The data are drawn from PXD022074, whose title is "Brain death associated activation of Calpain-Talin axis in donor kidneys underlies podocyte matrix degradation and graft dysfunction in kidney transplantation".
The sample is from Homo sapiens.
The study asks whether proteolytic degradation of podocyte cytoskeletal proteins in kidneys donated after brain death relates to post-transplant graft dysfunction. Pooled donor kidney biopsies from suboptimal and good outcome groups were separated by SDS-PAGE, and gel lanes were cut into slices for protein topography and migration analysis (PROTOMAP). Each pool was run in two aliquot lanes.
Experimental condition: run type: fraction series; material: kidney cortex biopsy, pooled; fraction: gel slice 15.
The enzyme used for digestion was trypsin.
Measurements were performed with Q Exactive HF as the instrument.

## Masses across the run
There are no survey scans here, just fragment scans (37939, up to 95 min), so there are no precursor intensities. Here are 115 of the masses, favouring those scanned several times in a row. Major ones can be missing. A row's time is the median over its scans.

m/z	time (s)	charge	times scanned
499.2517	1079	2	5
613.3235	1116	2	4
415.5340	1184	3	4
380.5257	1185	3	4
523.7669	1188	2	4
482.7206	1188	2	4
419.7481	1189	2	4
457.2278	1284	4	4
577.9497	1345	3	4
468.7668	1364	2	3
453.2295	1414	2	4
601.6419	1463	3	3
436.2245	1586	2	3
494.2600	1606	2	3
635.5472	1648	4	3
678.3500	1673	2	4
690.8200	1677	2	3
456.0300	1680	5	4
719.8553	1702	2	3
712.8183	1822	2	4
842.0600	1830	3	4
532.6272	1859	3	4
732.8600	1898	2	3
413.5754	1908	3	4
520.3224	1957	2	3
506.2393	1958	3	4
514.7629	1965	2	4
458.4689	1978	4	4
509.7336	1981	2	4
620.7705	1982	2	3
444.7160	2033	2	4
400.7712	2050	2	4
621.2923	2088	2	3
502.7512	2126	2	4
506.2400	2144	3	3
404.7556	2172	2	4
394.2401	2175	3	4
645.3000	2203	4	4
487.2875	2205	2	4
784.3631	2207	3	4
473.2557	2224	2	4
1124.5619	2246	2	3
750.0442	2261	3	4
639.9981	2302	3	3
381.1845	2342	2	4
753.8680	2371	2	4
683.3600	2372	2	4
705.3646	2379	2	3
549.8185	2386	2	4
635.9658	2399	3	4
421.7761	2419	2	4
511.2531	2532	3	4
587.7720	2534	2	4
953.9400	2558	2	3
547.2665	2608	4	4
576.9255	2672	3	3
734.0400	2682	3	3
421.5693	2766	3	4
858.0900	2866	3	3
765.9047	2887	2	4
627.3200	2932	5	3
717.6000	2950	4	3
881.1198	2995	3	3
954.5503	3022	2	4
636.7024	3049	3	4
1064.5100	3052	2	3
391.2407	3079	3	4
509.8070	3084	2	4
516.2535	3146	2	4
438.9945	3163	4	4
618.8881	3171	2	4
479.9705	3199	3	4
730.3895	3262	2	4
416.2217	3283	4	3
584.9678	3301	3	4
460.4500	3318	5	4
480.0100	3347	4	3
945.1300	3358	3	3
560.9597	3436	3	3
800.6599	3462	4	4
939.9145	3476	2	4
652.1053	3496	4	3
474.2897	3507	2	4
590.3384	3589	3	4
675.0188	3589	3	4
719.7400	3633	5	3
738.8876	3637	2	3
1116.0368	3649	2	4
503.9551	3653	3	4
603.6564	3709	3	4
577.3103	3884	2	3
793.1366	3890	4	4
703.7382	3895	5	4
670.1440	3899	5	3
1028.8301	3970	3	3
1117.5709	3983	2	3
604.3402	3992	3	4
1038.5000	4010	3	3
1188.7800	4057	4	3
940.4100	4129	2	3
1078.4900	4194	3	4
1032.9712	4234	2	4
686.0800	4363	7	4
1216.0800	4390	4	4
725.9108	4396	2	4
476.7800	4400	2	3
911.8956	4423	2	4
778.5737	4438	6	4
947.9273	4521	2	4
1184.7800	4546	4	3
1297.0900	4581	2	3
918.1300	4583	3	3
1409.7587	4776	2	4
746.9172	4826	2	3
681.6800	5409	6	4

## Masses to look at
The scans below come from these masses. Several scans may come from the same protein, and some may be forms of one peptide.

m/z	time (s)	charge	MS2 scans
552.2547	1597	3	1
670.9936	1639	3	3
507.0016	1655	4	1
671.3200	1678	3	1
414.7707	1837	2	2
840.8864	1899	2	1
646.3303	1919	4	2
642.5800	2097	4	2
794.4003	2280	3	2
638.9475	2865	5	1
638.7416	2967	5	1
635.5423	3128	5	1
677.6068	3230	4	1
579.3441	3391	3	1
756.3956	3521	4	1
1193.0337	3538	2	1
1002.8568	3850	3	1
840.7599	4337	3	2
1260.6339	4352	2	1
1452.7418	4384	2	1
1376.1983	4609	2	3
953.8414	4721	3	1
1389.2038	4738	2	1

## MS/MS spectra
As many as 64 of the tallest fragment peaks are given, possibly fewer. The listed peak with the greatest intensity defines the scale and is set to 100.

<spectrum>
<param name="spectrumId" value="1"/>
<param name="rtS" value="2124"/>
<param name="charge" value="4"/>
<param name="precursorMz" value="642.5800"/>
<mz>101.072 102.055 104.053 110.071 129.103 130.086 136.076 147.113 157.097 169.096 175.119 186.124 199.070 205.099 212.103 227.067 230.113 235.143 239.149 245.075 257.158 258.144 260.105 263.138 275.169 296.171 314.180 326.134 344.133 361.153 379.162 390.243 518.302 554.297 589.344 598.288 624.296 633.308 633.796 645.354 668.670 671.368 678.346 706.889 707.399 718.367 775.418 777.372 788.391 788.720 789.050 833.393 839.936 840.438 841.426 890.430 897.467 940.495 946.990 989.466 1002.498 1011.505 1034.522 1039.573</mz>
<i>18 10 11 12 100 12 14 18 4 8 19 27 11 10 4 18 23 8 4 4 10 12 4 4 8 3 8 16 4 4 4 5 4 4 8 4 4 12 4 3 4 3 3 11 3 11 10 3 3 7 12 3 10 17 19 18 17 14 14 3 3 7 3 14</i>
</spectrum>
Candidate sequences:
- GKQTMQVDEHARPQTTLEQLQK at M+1 (confidence 55%)
- GKQTMQ[Deamidated]VDEHARPQTTLEQLQK (confidence 35%)
A deamidated peptide is hard to tell from a heavier isotope of the unmodified one.
Fragment matches, assuming the first:
147.113 → y1
275.169 → y2
645.354 → y5
671.368 → y11++
706.889 → y12++
775.418 → y13++
839.936 → y14++
897.467 → y15++
946.990 → y16++
186.124 → b2
314.180 → b3
129.103 → y1-H2O
130.086 → y1-NH3
257.158 → y2-H2O
258.144 → y2-NH3
1002.498 → y17-NH3++
169.096 → b2-NH3
296.171 → b3-H2O
361.153 → int. QTM
102.055 → Imm-E
104.053 → Imm-M
110.071 → Imm-H
840.438 → y14++ isotope

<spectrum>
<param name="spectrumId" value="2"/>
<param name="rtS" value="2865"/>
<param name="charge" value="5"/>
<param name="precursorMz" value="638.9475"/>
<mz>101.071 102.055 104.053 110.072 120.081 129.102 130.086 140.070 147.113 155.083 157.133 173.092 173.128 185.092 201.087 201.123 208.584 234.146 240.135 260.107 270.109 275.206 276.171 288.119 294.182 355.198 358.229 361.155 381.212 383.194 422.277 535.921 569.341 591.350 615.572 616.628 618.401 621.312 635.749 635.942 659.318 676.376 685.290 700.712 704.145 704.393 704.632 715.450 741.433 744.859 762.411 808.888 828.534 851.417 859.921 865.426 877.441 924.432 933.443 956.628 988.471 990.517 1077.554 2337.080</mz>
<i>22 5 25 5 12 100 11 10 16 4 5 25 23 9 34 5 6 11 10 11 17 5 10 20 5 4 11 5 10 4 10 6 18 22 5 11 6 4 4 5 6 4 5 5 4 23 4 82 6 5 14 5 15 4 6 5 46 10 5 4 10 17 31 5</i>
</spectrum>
Candidate sequences:
- QTMQVDEHARPQTTLEQLQKLPPVFKK (confidence 90%)
Fragment matches:
147.113 → y1
275.206 → y2
422.277 → y3
618.401 → y5
715.450 → y6
358.229 → y6++
828.534 → y7
956.628 → y8
741.433 → y19+++
361.155 → b3
933.443 → b16++
129.102 → y1-H2O
130.086 → y1-NH3
685.290 → b6-H2O
859.921 → b15-H2O++
924.432 → b16-H2O++
988.471 → b17-H2O++
101.071 → a1
294.182 → int. PPV
569.341 → int. PPVFK
102.055 → Imm-E
104.053 → Imm-M
110.072 → Imm-H
120.081 → Imm-F

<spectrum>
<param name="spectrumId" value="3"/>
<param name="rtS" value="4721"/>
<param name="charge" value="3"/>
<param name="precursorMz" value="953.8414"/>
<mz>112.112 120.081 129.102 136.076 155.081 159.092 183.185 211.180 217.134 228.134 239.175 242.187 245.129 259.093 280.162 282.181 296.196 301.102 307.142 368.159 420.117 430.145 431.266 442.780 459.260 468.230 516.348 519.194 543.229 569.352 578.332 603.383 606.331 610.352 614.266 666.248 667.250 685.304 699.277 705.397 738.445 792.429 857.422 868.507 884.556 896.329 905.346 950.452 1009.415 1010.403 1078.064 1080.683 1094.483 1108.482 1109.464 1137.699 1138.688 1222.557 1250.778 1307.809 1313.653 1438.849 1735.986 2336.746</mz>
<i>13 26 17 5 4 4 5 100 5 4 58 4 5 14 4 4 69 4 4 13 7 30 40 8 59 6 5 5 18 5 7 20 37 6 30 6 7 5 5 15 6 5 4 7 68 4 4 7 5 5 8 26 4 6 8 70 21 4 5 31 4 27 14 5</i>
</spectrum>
Candidate sequences:
- [Delta:H(2)C(2)]-IVGYFVSGC[Carbamidomethyl]DPSIMGIGPVPAISGALKK (confidence 90%)
Fragment matches:
516.348 → y5
603.383 → y6
884.556 → y9
442.780 → y9++
1080.683 → y11
1137.699 → y12
569.352 → y12++
1250.778 → y13
1307.809 → y14
1438.849 → y15
868.507 → y18++
1078.064 → y22++
239.175 → b2
296.196 → b3
459.260 → b4
606.331 → b5
705.397 → b6
792.429 → b7
129.102 → y1-H2O
112.112 → a1
211.180 → a2
431.266 → a4
578.332 → a5
155.081 → int. GP
228.134 → int. GIG
242.187 → int. LK
282.181 → int. PAI
368.159 → int. GYF
420.117 → int. SGC[Carbamidomethyl]D
120.081 → Imm-F
136.076 → Imm-Y

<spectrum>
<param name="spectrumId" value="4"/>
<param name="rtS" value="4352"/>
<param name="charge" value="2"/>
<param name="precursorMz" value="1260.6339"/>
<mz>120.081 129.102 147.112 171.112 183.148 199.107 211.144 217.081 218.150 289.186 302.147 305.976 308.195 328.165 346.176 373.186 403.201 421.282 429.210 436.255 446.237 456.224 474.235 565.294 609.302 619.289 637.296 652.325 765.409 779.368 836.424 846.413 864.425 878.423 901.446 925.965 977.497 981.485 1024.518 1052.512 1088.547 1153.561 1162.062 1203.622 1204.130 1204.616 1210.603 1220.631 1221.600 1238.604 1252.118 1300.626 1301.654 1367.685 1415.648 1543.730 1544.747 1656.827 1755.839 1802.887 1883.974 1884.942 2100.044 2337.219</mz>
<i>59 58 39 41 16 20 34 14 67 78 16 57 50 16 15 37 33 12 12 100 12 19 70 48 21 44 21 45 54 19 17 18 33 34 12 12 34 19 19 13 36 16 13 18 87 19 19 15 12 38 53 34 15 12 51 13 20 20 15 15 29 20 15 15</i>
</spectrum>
Candidate sequences:
- TPFGAYGGLLKDFTATDLSEFAAK (confidence 99%)
Fragment matches:
147.112 → y1
218.150 → y2
289.186 → y3
436.255 → y4
565.294 → y5
652.325 → y6
765.409 → y7
981.485 → y9
1052.512 → y10
1153.561 → y11
1300.626 → y12
1415.648 → y13
1543.730 → y14
1656.827 → y15
1883.974 → y18
199.107 → b2
346.176 → b3
403.201 → b4
474.235 → b5
637.296 → b6
864.425 → b9
977.497 → b10
1220.631 → b12
1367.685 → b13
1755.839 → b17
878.423 → b17++
129.102 → y1-H2O
2100.044 → y20-H2O
328.165 → b3-H2O
456.224 → b5-H2O
619.289 → b6-H2O
846.413 → b9-H2O
1203.622 → b12-NH3
925.965 → b18-H2O++
171.112 → a2
446.237 → a5
609.302 → a6
836.424 → a9
1252.118 → p-NH3++
217.081 → int. TD
302.147 → int. PFG
373.186 → int. PFGA
120.081 → Imm-F
1204.616 → b12-NH3 isotope

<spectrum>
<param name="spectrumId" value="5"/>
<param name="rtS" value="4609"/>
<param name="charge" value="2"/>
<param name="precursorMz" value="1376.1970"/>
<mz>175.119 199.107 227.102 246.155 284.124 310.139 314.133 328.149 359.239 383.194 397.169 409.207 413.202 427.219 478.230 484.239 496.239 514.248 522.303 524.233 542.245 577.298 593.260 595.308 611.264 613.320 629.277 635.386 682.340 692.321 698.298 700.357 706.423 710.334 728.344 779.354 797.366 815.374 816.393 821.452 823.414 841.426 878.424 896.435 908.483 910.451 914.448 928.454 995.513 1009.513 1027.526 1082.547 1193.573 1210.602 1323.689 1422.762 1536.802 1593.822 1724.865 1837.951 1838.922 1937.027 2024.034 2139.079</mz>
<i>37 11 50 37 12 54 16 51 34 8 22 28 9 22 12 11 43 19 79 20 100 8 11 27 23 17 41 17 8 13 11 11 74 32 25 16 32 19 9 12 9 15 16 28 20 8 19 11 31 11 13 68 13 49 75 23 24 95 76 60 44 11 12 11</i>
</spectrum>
Candidate sequences:
- VSPETVDSVIMGNVLQSSSDAIYLAR (confidence 99%)
Fragment matches:
175.119 → y1
246.155 → y2
359.239 → y3
522.303 → y4
635.386 → y5
706.423 → y6
821.452 → y7
908.483 → y8
995.513 → y9
1082.547 → y10
1210.602 → y11
1323.689 → y12
1422.762 → y13
1536.802 → y14
1593.822 → y15
1724.865 → y16
1837.951 → y17
1937.027 → y18
2024.034 → y19
2139.079 → y20
413.202 → b4
514.248 → b5
613.320 → b6
728.344 → b7
815.374 → b8
914.448 → b9
1027.526 → b10
1193.573 → y11-NH3
496.239 → b5-H2O
595.308 → b6-H2O
710.334 → b7-H2O
797.366 → b8-H2O
896.435 → b9-H2O
1009.513 → b10-H2O
199.107 → int. PE-CO
227.102 → int. PE
310.139 → int. PET-H2O
314.133 → int. SPE
328.149 → int. PET
427.219 → int. PETV
542.245 → int. PETVD
629.277 → int. PETVDS

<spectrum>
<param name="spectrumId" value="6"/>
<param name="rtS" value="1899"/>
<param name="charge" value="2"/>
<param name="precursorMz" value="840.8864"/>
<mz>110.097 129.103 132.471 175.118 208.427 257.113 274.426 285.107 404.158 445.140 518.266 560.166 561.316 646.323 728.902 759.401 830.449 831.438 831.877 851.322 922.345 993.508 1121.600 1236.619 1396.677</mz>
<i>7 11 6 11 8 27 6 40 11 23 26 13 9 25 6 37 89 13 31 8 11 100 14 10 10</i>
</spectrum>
Candidate sequences:
- [Delta:H(2)C(2)]-EEC[Carbamidomethyl]DKYALQSQQR (confidence 90%)
Fragment matches:
175.118 → y1
518.266 → y4
646.323 → y5
759.401 → y6
830.449 → y7
993.508 → y8
1121.600 → y9
561.316 → y9++
1236.619 → y10
1396.677 → y11
285.107 → b2
445.140 → b3
560.166 → b4
851.322 → b6
922.345 → b7
257.113 → a2
831.877 → p-H2O++
404.158 → int. C[Carbamidomethyl]DK

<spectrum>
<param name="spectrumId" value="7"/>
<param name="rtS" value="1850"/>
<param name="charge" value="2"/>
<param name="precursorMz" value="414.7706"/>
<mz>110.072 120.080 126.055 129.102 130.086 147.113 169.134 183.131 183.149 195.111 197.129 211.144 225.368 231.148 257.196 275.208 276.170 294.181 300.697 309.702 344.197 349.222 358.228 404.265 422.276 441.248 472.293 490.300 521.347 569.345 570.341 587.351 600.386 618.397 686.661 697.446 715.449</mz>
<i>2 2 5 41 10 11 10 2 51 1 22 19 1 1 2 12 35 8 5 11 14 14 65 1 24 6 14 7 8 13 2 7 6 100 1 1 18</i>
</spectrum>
Against scan 2, the neutral mass is about 2362.17 Da lighter. Recurring here: that scan's y1, y2, y3, y5, y6 and y6++.
Candidate sequences:
- LPPVFKK (confidence 99%)
Fragment matches:
147.113 → y1
275.208 → y2
422.276 → y3
521.347 → y4
618.397 → y5
309.702 → y5++
715.449 → y6
358.228 → y6++
211.144 → b2
129.102 → y1-H2O
130.086 → y1-NH3
257.196 → y2-H2O
404.265 → y3-H2O
183.149 → a2
169.134 → int. PV-CO
195.111 → int. PP
197.129 → int. PV
276.170 → int. FK
294.181 → int. PPV
344.197 → int. PVF
441.248 → int. PPVF
472.293 → int. PVFK
569.345 → int. PPVFK
120.080 → Imm-F

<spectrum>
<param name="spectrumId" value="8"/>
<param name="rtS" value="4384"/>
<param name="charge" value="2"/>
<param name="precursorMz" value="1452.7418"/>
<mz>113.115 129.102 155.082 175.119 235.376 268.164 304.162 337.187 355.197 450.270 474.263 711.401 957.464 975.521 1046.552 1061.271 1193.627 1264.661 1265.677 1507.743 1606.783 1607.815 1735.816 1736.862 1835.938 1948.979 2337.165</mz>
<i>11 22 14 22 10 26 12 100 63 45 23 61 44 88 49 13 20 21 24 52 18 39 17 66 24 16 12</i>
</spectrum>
Candidate sequences:
- [Delta:H(2)C(2)]-AGLSLKDMDLVEVNEAFAPQYLAVER (confidence 90%)
Fragment matches:
175.119 → y1
304.162 → y2
474.263 → y4
975.521 → y8
1046.552 → y9
1193.627 → y10
1264.661 → y11
1507.743 → y13
155.082 → b2
268.164 → b3
355.197 → b4
711.401 → b7
957.464 → b9
337.187 → b4-H2O
450.270 → b5-H2O

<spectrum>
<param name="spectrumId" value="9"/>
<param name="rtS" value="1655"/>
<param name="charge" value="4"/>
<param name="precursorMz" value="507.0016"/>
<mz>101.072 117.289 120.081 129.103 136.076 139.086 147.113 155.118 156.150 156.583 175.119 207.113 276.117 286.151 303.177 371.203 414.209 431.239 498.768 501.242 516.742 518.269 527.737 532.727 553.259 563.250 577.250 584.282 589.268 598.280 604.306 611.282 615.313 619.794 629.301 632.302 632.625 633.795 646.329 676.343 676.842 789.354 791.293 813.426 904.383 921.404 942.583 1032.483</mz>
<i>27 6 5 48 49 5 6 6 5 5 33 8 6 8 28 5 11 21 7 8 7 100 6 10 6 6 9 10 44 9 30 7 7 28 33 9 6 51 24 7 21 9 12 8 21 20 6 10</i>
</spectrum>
Against scan 6, this peptide measures about 344.22 Da heavier. The peaks in common include scan 6's y1, y4 and y5. Shifted by that mass: that scan's b3 to 789.354 (b6 here), b4 to 904.383 (b7 here).
Candidate sequences:
- ISREEC[Propionamide]DKYALQSQQR (confidence 75%)
Fragment matches:
175.119 → y1
303.177 → y2
431.239 → y3
518.269 → y4
646.329 → y5
615.313 → b5
789.354 → b6
904.383 → b7
1032.483 → b8
516.742 → b8++
598.280 → b9++
633.795 → b10++
286.151 → y2-NH3
414.209 → y3-NH3
501.242 → y4-NH3
629.301 → y5-NH3
371.203 → y6-H2O++
813.426 → y7-NH3
589.268 → b9-H2O++
101.072 → Imm-Q
136.076 → Imm-Y

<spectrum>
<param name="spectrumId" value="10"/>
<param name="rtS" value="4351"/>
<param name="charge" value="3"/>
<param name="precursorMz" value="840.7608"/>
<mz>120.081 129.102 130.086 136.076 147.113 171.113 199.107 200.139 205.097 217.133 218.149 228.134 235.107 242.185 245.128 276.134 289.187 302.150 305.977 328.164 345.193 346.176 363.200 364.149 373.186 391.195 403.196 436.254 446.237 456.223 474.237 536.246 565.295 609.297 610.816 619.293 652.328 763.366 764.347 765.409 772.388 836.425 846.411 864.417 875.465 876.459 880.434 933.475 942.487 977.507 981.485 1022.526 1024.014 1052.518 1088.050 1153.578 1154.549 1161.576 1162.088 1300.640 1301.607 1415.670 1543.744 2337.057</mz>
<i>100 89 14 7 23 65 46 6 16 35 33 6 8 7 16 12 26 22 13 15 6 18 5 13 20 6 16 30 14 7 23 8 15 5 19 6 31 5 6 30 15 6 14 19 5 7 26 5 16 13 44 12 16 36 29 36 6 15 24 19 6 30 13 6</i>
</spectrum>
Same neutral mass as scan 4, in a different charge state and at about the same time. Shared peaks include that scan's y6, y7, y9, y10, y11, y12, y13 and y14.
Candidate sequences:
- TPFGAYGGLLKDFTATDLSEFAAK (confidence 99%)
Fragment matches:
147.113 → y1
218.149 → y2
289.187 → y3
436.254 → y4
565.295 → y5
652.328 → y6
765.409 → y7
880.434 → y8
981.485 → y9
1052.518 → y10
1153.578 → y11
1300.640 → y12
1415.670 → y13
1543.744 → y14
772.388 → y14++
942.487 → y18++
1024.014 → y19++
1088.050 → y21++
1161.576 → y22++
199.107 → b2
346.176 → b3
403.196 → b4
474.237 → b5
864.417 → b9
977.507 → b10
610.816 → b12++
129.102 → y1-H2O
130.086 → y1-NH3
200.139 → y2-H2O
763.366 → y14-H2O++
876.459 → y16-H2O++
933.475 → y18-H2O++
328.164 → b3-H2O
456.223 → b5-H2O
619.293 → b6-H2O
846.411 → b9-H2O
171.113 → a2
446.237 → a5
836.425 → a9
205.097 → int. FG
217.133 → int. PF-CO
228.134 → int. GGL
235.107 → int. AY
242.185 → int. LK
245.128 → int. PF
276.134 → int. FGA
302.150 → int. PFG
364.149 → int. DFT
373.186 → int. PFGA
391.195 → int. KDF
536.246 → int. PFGAY
120.081 → Imm-F
136.076 → Imm-Y

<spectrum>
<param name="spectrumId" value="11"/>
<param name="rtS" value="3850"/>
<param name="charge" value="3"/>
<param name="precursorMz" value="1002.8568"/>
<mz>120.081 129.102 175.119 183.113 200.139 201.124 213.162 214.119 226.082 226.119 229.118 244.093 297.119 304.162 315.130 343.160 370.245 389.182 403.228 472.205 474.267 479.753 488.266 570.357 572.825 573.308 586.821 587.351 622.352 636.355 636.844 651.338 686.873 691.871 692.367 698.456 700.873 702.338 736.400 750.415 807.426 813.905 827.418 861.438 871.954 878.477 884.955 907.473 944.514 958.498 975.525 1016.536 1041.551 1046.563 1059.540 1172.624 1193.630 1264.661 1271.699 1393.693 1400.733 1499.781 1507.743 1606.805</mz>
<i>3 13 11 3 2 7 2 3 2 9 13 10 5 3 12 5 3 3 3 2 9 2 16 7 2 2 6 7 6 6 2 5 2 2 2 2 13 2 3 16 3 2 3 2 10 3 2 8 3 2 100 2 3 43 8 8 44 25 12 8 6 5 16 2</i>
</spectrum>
Against scan 8, the neutral mass is about 102.08 Da heavier. Recurring here: that scan's y1, y2, y4, y8, y9, y10, y11 and y13. Moved by the same mass: scan 8's b3 to 370.245 (b4 here), b9 to 1059.540 (b10 here).
Candidate sequences:
- KAGLSLKDMDLVEVNEAFAPQYLAVER (confidence 99%)
Fragment matches:
175.119 → y1
304.162 → y2
403.228 → y3
474.267 → y4
587.351 → y5
750.415 → y6
878.477 → y7
975.525 → y8
488.266 → y8++
1046.563 → y9
1193.630 → y10
1264.661 → y11
1393.693 → y12
1507.743 → y13
1606.805 → y14
200.139 → b2
370.245 → b4
570.357 → b6
698.456 → b7
944.514 → b9
1059.540 → b10
1172.624 → b11
586.821 → b11++
1271.699 → b12
636.355 → b12++
1400.733 → b13
700.873 → b13++
807.426 → b15++
871.954 → b16++
907.473 → b17++
1016.536 → b19++
861.438 → y7-NH3
958.498 → y8-NH3
479.753 → y8-NH3++
183.113 → b2-NH3
120.081 → b3-H2O++
1041.551 → b10-H2O
691.871 → b13-H2O++
692.367 → b13-NH3++
201.124 → int. LS
214.119 → int. VN
226.082 → int. NE-H2O
226.119 → int. PQ
229.118 → int. DL
244.093 → int. NE
297.119 → int. NEA-H2O
315.130 → int. NEA
343.160 → int. EVN
389.182 → int. PQY
472.205 → int. EVNE

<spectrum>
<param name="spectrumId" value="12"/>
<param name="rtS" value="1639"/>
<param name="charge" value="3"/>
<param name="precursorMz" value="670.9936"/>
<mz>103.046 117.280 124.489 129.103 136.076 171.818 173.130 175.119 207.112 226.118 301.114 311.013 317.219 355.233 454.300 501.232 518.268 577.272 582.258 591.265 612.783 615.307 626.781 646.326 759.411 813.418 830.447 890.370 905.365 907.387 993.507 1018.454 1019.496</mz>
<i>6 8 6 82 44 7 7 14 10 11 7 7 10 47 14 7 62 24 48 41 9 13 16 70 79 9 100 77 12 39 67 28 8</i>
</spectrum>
Against scan 6, this peptide measures about 330.20 Da heavier. The peaks in common include scan 6's y1, y4, y5, y6, y7 and y8. Shifted by that mass: that scan's b2 to 615.307 (b5 here), b4 to 890.370 (b7 here).
Candidate sequences:
- ISREEC[Carbamidomethyl]DKYALQSQQR (confidence 99%)
Fragment matches:
175.119 → y1
518.268 → y4
646.326 → y5
759.411 → y6
830.447 → y7
993.507 → y8
615.307 → b5
890.370 → b7
1018.454 → b8
591.265 → b9++
626.781 → b10++
501.232 → y4-NH3
813.418 → y7-NH3
582.258 → b9-H2O++
173.130 → a2
136.076 → Imm-Y

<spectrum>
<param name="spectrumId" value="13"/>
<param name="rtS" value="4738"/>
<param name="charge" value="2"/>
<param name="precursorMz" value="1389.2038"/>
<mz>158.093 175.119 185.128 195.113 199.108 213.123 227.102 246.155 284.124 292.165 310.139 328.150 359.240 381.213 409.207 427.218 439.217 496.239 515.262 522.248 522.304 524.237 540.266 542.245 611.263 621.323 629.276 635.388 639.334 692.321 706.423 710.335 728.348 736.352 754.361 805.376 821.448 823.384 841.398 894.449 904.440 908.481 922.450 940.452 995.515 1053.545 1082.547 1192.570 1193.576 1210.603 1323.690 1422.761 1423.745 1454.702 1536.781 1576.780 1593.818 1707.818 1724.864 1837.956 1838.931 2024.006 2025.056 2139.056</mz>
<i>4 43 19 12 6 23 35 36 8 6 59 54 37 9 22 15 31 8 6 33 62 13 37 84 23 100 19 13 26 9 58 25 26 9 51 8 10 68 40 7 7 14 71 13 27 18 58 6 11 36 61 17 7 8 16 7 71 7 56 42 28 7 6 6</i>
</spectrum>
Compared with scan 5, this peptide measures about 26.01 Da heavier. Recurring here: scan 5's y10, y11, y12, y13, y15, y16, y17 and y20. Moved by the same mass: scan 5's b4 to 439.217, b5 to 540.266, b6 to 639.334, b7 to 754.361, b8 to 841.398.
Candidate sequences:
- [Delta:H(2)C(2)]-VSPETVDSVIMGNVLQSSSDAIYLAR (confidence 90%)
Fragment matches:
175.119 → y1
246.155 → y2
359.240 → y3
522.304 → y4
635.388 → y5
706.423 → y6
821.448 → y7
908.481 → y8
995.515 → y9
1082.547 → y10
1210.603 → y11
1323.690 → y12
1422.761 → y13
1593.818 → y15
1724.864 → y16
1837.956 → y17
2139.056 → y20
213.123 → b2
439.217 → b4
540.266 → b5
639.334 → b6
754.361 → b7
841.398 → b8
940.452 → b9
1053.545 → b10
158.093 → y1-NH3
1193.576 → y11-NH3
1576.780 → y15-NH3
195.113 → b2-H2O
292.165 → b3-H2O
621.323 → b6-H2O
736.352 → b7-H2O
823.384 → b8-H2O
922.450 → b9-H2O
185.128 → a2
199.108 → int. PE-CO
227.102 → int. PE
310.139 → int. PET-H2O
328.150 → int. PET
427.218 → int. PETV
542.245 → int. PETVD
629.276 → int. PETVDS

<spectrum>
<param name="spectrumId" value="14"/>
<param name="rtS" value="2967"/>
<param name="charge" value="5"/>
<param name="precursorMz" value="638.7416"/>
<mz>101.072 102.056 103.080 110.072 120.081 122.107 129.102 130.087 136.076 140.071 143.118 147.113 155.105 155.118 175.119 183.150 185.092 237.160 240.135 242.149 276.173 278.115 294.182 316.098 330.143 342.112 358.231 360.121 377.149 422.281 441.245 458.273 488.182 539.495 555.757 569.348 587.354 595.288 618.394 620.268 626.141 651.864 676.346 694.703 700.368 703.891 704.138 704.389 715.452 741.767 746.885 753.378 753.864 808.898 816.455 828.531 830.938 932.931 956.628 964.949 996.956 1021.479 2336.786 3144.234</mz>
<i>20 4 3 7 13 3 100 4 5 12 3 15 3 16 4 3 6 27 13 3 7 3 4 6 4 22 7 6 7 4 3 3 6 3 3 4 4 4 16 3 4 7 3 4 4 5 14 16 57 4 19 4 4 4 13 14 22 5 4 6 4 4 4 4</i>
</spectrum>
Relative to scan 2, this peptide measures about 1.03 Da lighter. Recurring here: scan 2's y1, y3, y5, y6, y6++, y7 and y8. Moved by the same mass, divided by the ion's charge: that scan's b3 to 360.121, b16++ to 932.931.
Candidate sequences:
- [Gln->pyro-Glu]-QTM[Oxidation]QVDEHARPQTTLEQLQKLPPVFKK (confidence 90%)
Fragment matches:
147.113 → y1
422.281 → y3
618.394 → y5
715.452 → y6
358.231 → y6++
828.531 → y7
956.628 → y8
360.121 → b3
488.182 → b4
932.931 → b16++
996.956 → b17++
129.102 → y1-H2O
130.087 → y1-NH3
342.112 → b3-H2O
185.092 → a2
294.182 → int. PPV
377.149 → int. TM[Oxidation]Q
569.348 → int. PPVFK
101.072 → Imm-Q
102.056 → Imm-E
110.072 → Imm-H
120.081 → Imm-F

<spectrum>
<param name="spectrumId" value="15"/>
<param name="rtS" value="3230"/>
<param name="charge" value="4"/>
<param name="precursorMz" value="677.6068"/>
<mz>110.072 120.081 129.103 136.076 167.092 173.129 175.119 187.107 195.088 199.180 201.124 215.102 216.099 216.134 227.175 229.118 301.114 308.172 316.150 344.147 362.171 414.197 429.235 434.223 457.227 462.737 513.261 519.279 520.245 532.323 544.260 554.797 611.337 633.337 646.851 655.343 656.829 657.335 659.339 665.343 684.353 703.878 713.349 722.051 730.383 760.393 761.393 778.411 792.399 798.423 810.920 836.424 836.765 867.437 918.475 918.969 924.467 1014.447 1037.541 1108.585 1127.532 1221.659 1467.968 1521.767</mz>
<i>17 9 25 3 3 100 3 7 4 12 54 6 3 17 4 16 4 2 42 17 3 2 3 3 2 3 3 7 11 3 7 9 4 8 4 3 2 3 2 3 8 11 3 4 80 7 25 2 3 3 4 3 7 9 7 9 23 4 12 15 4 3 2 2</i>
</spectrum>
Candidate sequences:
- SLDLDISKTNVN[Deamidated]GGAIALGHPLGGSGSR (confidence 99%)
Fragment matches:
175.119 → y1
520.245 → y6
633.337 → y7
730.383 → y8
867.437 → y9
434.223 → y9++
924.467 → y10
462.737 → y10++
1037.541 → y11
519.279 → y11++
1108.585 → y12
554.797 → y12++
1221.659 → y13
611.337 → y13++
646.851 → y14++
703.878 → y16++
1521.767 → y17
761.393 → y17++
810.920 → y18++
918.475 → y20++
655.343 → y21+++
684.353 → y22+++
722.051 → y23+++
760.393 → y24+++
836.424 → y26+++
201.124 → b2
316.150 → b3
429.235 → b4
544.260 → b5
657.335 → b6
713.349 → y8-NH3
173.129 → a2
167.092 → int. GH-CO
187.107 → int. VN[Deamidated]-CO
195.088 → int. GH
215.102 → int. VN[Deamidated]
216.099 → int. TN
216.134 → int. SK
229.118 → int. LD
301.114 → int. N[Deamidated]GGA
308.172 → int. LGH
344.147 → int. DLD
457.227 → int. LDLD
110.072 → Imm-H
836.765 → y26+++ isotope
918.969 → y20++ isotope

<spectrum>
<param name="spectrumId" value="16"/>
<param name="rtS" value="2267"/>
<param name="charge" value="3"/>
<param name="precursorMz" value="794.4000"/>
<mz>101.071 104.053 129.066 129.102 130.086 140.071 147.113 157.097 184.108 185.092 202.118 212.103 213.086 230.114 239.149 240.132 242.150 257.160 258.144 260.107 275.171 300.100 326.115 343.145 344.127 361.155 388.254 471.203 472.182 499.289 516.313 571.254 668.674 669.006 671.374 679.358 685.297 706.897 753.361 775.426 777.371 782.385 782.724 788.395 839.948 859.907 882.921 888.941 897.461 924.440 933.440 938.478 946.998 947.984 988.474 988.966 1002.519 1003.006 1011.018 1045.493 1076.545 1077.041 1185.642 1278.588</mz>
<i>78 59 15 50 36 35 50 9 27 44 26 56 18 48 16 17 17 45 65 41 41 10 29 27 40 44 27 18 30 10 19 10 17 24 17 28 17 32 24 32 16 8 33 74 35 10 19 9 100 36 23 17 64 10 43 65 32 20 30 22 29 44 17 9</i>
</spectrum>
Against scan 2, this peptide measures about 809.52 Da lighter. Shared peaks include that scan's b3, b16++ and y1.
Candidate sequences:
- QTMQVDEHARPQTTLEQLQK (confidence 99%)
Fragment matches:
147.113 → y1
275.171 → y2
388.254 → y3
516.313 → y4
1185.642 → y10
671.374 → y11++
706.897 → y12++
775.426 → y13++
839.948 → y14++
897.461 → y15++
946.998 → y16++
1011.018 → y17++
1076.545 → y18++
230.114 → b2
361.155 → b3
933.440 → b16++
129.102 → y1-H2O
130.086 → y1-NH3
257.160 → y2-H2O
258.144 → y2-NH3
499.289 → y4-NH3
888.941 → y15-NH3++
938.478 → y16-NH3++
1002.519 → y17-NH3++
212.103 → b2-H2O
213.086 → b2-NH3
343.145 → b3-H2O
344.127 → b3-NH3
471.203 → b4-H2O
472.182 → b4-NH3
571.254 → b5-NH3
685.297 → b6-H2O
924.440 → b16-H2O++
988.474 → b17-H2O++
988.966 → b17-NH3++
1045.493 → b18-NH3++
101.071 → a1
202.118 → a2
788.395 → p-H2O+++
242.150 → int. QL
260.107 → int. MQ
104.053 → Imm-M
1077.041 → y18++ isotope

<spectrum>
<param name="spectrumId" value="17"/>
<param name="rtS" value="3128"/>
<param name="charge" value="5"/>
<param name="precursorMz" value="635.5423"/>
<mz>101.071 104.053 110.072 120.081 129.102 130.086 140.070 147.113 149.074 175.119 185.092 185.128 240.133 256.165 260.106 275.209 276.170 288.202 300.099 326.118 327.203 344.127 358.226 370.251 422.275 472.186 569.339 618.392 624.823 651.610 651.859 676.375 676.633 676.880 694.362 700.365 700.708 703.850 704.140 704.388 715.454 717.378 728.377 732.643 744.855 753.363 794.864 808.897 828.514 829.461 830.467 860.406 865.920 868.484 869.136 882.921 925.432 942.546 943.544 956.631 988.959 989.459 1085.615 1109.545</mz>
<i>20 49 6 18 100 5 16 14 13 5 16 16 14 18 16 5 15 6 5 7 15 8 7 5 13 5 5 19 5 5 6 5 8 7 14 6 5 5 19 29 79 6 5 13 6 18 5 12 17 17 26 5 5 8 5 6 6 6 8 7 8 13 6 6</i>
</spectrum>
Compared with scan 14, this peptide measures about 16.00 Da lighter. Shared peaks include that scan's y1, y3, y5, y6, y6++ and y8. Moved by the same mass, divided by the ion's charge: that scan's b3 to 344.127, b4 to 472.186, b17++ to 988.959.
Candidate sequences:
- [Gln->pyro-Glu]-QTMQVDEHARPQTTLEQLQKLPPVFKK (confidence 90%)
Fragment matches:
147.113 → y1
275.209 → y2
422.275 → y3
618.392 → y5
715.454 → y6
358.226 → y6++
956.631 → y8
868.484 → y22+++
344.127 → b3
472.186 → b4
860.406 → b15++
988.959 → b17++
1109.545 → b19++
129.102 → y1-H2O
130.086 → y1-NH3
326.118 → b3-H2O
794.864 → b14-H2O++
185.092 → a2
101.071 → Imm-Q
104.053 → Imm-M
110.072 → Imm-H
120.081 → Imm-F
989.459 → b17++ isotope

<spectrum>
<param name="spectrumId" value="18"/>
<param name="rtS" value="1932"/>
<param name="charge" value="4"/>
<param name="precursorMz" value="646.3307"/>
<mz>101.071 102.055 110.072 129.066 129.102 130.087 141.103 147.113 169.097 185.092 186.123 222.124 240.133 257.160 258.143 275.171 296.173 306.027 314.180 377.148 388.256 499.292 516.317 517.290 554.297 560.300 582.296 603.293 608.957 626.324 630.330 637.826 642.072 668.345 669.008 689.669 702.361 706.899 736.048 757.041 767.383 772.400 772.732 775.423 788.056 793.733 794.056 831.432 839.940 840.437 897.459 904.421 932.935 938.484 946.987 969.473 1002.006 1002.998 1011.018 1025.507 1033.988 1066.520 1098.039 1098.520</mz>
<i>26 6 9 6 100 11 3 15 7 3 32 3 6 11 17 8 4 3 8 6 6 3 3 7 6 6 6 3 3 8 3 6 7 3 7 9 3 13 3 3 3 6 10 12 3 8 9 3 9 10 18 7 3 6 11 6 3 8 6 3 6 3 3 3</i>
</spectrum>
Relative to scan 16, this peptide measures about 201.12 Da heavier. The peaks in common include that scan's y3, y4, y12++, y13++, y14++, y15++, y16++ and y17++. Shifted by that mass, divided by the ion's charge: scan 16's b16++ to 1033.988 (b18++ here).
Candidate sequences:
- GKQTM[Oxidation]QVDEHARPQTTLEQLQK (confidence 99%)
Fragment matches:
147.113 → y1
275.171 → y2
388.256 → y3
516.317 → y4
706.899 → y12++
775.423 → y13++
517.290 → y13+++
839.940 → y14++
560.300 → y14+++
897.459 → y15++
946.987 → y16++
1011.018 → y17++
757.041 → y19+++
186.123 → b2
314.180 → b3
904.421 → b8
608.957 → b16+++
969.473 → b17++
1033.988 → b18++
689.669 → b18+++
1098.039 → b19++
129.102 → y1-H2O
130.087 → y1-NH3
257.160 → y2-H2O
258.143 → y2-NH3
499.292 → y4-NH3
831.432 → y14-NH3++
938.484 → y16-NH3++
1002.006 → y17-H2O++
169.097 → b2-NH3
296.173 → b3-H2O
626.324 → b6-CH4SO
630.330 → p-CH4SO++++
642.072 → p-NH3++++
377.148 → int. QTM[Oxidation]
101.071 → Imm-Q
102.055 → Imm-E
110.072 → Imm-H
840.437 → y14++ isotope

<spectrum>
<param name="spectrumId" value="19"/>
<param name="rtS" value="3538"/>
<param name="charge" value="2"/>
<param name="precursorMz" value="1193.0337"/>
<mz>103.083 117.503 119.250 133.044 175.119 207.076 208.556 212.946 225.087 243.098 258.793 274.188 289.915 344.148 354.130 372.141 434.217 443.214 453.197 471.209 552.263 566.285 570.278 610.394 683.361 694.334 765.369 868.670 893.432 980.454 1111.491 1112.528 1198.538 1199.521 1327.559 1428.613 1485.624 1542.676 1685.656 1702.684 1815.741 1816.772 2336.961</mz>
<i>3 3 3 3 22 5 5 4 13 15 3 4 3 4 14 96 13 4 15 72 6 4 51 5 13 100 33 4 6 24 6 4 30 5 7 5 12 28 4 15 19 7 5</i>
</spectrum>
Candidate sequences:
- [Acetyl]-EAEVVLC[Carbamidomethyl]GGTESMSQAPYC[Carbamidomethyl]VR (confidence 85%)
Fragment matches:
175.119 → y1
274.188 → y2
434.217 → y3
694.334 → y5
765.369 → y6
893.432 → y7
980.454 → y8
1111.491 → y9
1198.538 → y10
1327.559 → y11
1428.613 → y12
1485.624 → y13
1542.676 → y14
1702.684 → y15
243.098 → b2
372.141 → b3
471.209 → b4
570.278 → b5
683.361 → b6
1685.656 → y15-NH3
225.087 → b2-H2O
354.130 → b3-H2O
453.197 → b4-H2O
552.263 → b5-H2O
344.148 → a3
443.214 → a4
133.044 → Imm-C(cam)

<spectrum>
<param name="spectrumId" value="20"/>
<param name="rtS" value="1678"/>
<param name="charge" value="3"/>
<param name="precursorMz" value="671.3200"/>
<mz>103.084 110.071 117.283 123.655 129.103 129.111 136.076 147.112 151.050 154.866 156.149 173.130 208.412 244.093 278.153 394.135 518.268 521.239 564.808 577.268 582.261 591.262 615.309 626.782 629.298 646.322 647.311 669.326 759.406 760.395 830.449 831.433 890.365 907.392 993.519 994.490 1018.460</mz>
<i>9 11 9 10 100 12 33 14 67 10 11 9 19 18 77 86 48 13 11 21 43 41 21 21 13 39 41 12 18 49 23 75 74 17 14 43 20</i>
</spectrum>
Relative to scan 12, the neutral mass is about 0.98 Da heavier. Recurring here: scan 12's b5, b7, b8, b9++, b10++ and y4. Moved by the same mass: that scan's y5 to 647.311, y6 to 760.395, y7 to 831.433, y8 to 994.490.
Candidate sequences:
- ISREEC[Carbamidomethyl]DKYALQ[Deamidated]SQQR (confidence 85%)
Fragment matches:
518.268 → y4
647.311 → y5
760.395 → y6
831.433 → y7
994.490 → y8
615.309 → b5
890.365 → b7
1018.460 → b8
591.262 → b9++
626.782 → b10++
629.298 → y5-H2O
582.261 → b9-H2O++
173.130 → a2
136.076 → Imm-Y

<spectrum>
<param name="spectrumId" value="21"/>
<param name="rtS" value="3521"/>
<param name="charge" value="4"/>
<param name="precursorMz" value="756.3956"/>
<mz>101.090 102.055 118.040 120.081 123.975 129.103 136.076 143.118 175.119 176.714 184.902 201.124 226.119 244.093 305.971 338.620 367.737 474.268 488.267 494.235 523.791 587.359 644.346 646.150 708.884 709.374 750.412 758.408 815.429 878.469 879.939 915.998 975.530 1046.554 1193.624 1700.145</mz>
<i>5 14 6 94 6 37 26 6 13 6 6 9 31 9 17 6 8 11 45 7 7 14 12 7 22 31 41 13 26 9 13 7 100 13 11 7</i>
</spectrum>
Relative to scan 11, the neutral mass is about 16.00 Da heavier. The peaks in common include that scan's y4, y5, y6, y7, y8, y8++, y9 and y10. Shifted by that mass, divided by the ion's charge: scan 11's b12++ to 644.346, b13++ to 708.884, b15++ to 815.429, b16++ to 879.939.
Candidate sequences:
- KAGLSLKDM[Oxidation]DLVEVNEAFAPQYLAVER (confidence 99%)
Fragment matches:
175.119 → y1
474.268 → y4
587.359 → y5
750.412 → y6
878.469 → y7
975.530 → y8
488.267 → y8++
1046.554 → y9
523.791 → y9++
1193.624 → y10
644.346 → b12++
708.884 → b13++
758.408 → b14++
815.429 → b15++
879.939 → b16++
120.081 → b3-H2O++
201.124 → int. LS
226.119 → int. PQ
244.093 → int. NE
102.055 → Imm-E
136.076 → Imm-Y

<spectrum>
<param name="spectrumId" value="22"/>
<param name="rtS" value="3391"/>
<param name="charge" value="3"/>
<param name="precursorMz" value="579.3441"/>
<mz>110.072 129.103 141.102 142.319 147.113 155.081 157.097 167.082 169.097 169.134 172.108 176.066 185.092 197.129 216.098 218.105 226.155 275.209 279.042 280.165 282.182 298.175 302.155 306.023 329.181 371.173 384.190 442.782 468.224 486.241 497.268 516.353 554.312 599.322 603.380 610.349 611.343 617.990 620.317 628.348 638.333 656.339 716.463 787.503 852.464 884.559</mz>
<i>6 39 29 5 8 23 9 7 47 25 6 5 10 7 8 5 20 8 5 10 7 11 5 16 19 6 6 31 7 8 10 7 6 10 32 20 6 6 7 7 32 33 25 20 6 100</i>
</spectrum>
Against scan 3, this peptide measures about 1123.49 Da lighter. The peaks in common include scan 3's y5, y6, y9 and y9++.
Candidate sequences:
- PSIMGIGPVPAISGALKK (confidence 99%)
Fragment matches:
147.113 → y1
275.209 → y2
516.353 → y5
603.380 → y6
716.463 → y7
787.503 → y8
884.559 → y9
442.782 → y9++
185.092 → b2
298.175 → b3
486.241 → b5
599.322 → b6
656.339 → b7
852.464 → b9
129.103 → y1-H2O
167.082 → b2-H2O
280.165 → b3-H2O
468.224 → b5-H2O
638.333 → b7-H2O
157.097 → a2
628.348 → a7
141.102 → int. PA-CO
155.081 → int. GP
169.097 → int. PA
169.134 → int. PV-CO
197.129 → int. PV
216.098 → int. SGA
282.182 → int. PAI
302.155 → int. IMG
329.181 → int. AISG
497.268 → int. PAISGA

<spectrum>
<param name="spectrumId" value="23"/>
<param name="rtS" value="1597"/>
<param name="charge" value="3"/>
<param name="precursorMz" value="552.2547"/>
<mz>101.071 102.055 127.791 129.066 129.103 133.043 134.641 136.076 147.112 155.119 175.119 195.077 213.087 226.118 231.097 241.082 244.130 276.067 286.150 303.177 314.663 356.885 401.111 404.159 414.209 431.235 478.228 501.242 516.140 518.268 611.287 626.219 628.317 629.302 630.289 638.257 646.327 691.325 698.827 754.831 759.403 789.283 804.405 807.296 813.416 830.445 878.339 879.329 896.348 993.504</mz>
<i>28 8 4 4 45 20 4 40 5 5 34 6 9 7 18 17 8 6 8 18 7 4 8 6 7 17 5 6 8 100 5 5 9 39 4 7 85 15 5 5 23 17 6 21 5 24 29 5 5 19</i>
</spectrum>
Relative to scan 6, this peptide measures about 26.02 Da lighter. Recurring here: that scan's y1, y4, y5, y6, y7 and y8. Moved by the same mass: that scan's b7 to 896.348.
Candidate sequences:
- EEC[Carbamidomethyl]DKYALQSQQR (confidence 99%)
Fragment matches:
175.119 → y1
303.177 → y2
431.235 → y3
518.268 → y4
646.327 → y5
759.403 → y6
830.445 → y7
993.504 → y8
698.827 → y11++
896.348 → b7
286.150 → y2-NH3
414.209 → y3-NH3
501.242 → y4-NH3
628.317 → y5-H2O
629.302 → y5-NH3
314.663 → y5-H2O++
813.416 → y7-NH3
241.082 → b2-H2O
401.111 → b3-H2O
516.140 → b4-H2O
807.296 → b6-H2O
878.339 → b7-H2O
102.055 → a1
231.097 → a2
244.130 → int. DK
276.067 → int. C[Carbamidomethyl]D
404.159 → int. C[Carbamidomethyl]DK
478.228 → int. DKYA
101.071 → Imm-Q
133.043 → Imm-C(cam)
136.076 → Imm-Y

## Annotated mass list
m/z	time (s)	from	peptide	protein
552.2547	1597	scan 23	EEC[Carbamidomethyl]DKYALQSQQR	ACAA2
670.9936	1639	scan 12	ISREEC[Carbamidomethyl]DKYALQSQQR	ACAA2
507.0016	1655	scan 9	ISREEC[Propionamide]DKYALQSQQR (uncertain)	ACAA2, if the peptide is right
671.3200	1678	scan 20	ISREEC[Carbamidomethyl]DKYALQ[Deamidated]SQQR	ACAA2
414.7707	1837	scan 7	LPPVFKK	ACAA2
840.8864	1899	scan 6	[Delta:H(2)C(2)]-EEC[Carbamidomethyl]DKYALQSQQR	ACAA2
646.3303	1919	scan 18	GKQTM[Oxidation]QVDEHARPQTTLEQLQK	ACAA2
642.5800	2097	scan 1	GKQTMQVDEHARPQTTLEQLQK at M+1 (uncertain)	ACAA2
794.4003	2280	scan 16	QTMQVDEHARPQTTLEQLQK	ACAA2
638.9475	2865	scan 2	QTMQVDEHARPQTTLEQLQKLPPVFKK	ACAA2
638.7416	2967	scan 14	[Gln->pyro-Glu]-QTM[Oxidation]QVDEHARPQTTLEQLQKLPPVFKK	ACAA2
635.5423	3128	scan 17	[Gln->pyro-Glu]-QTMQVDEHARPQTTLEQLQKLPPVFKK	ACAA2
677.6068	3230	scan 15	SLDLDISKTNVN[Deamidated]GGAIALGHPLGGSGSR	ACAA2
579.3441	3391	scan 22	PSIMGIGPVPAISGALKK	ACAA2
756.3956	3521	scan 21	KAGLSLKDM[Oxidation]DLVEVNEAFAPQYLAVER	ACAA2
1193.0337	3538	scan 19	[Acetyl]-EAEVVLC[Carbamidomethyl]GGTESMSQAPYC[Carbamidomethyl]VR	ACAA2
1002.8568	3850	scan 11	KAGLSLKDMDLVEVNEAFAPQYLAVER	ACAA2
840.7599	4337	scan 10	TPFGAYGGLLKDFTATDLSEFAAK	ACAA2
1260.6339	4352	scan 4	TPFGAYGGLLKDFTATDLSEFAAK	ACAA2
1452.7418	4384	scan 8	[Delta:H(2)C(2)]-AGLSLKDMDLVEVNEAFAPQYLAVER	ACAA2
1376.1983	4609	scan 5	VSPETVDSVIMGNVLQSSSDAIYLAR	ACAA2
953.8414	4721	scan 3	[Delta:H(2)C(2)]-IVGYFVSGC[Carbamidomethyl]DPSIMGIGPVPAISGALKK	ACAA2
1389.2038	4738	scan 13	[Delta:H(2)C(2)]-VSPETVDSVIMGNVLQSSSDAIYLAR	ACAA2

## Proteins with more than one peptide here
- Scans 1, 2, 3, 4, 5, 6, 7, 8, 10, 11, 12, 13, 14, 15, 16, 17, 18, 19, 20, 21, 22 and 23: 14 peptides of 3-ketoacyl-CoA thiolase, mitochondrial (ACAA2, P42765). These scans cover residues 15-38, 46-71, 110-130, 174-189, 213-241 and 279-360 of its 397 residues. Scan 9 may belong here too.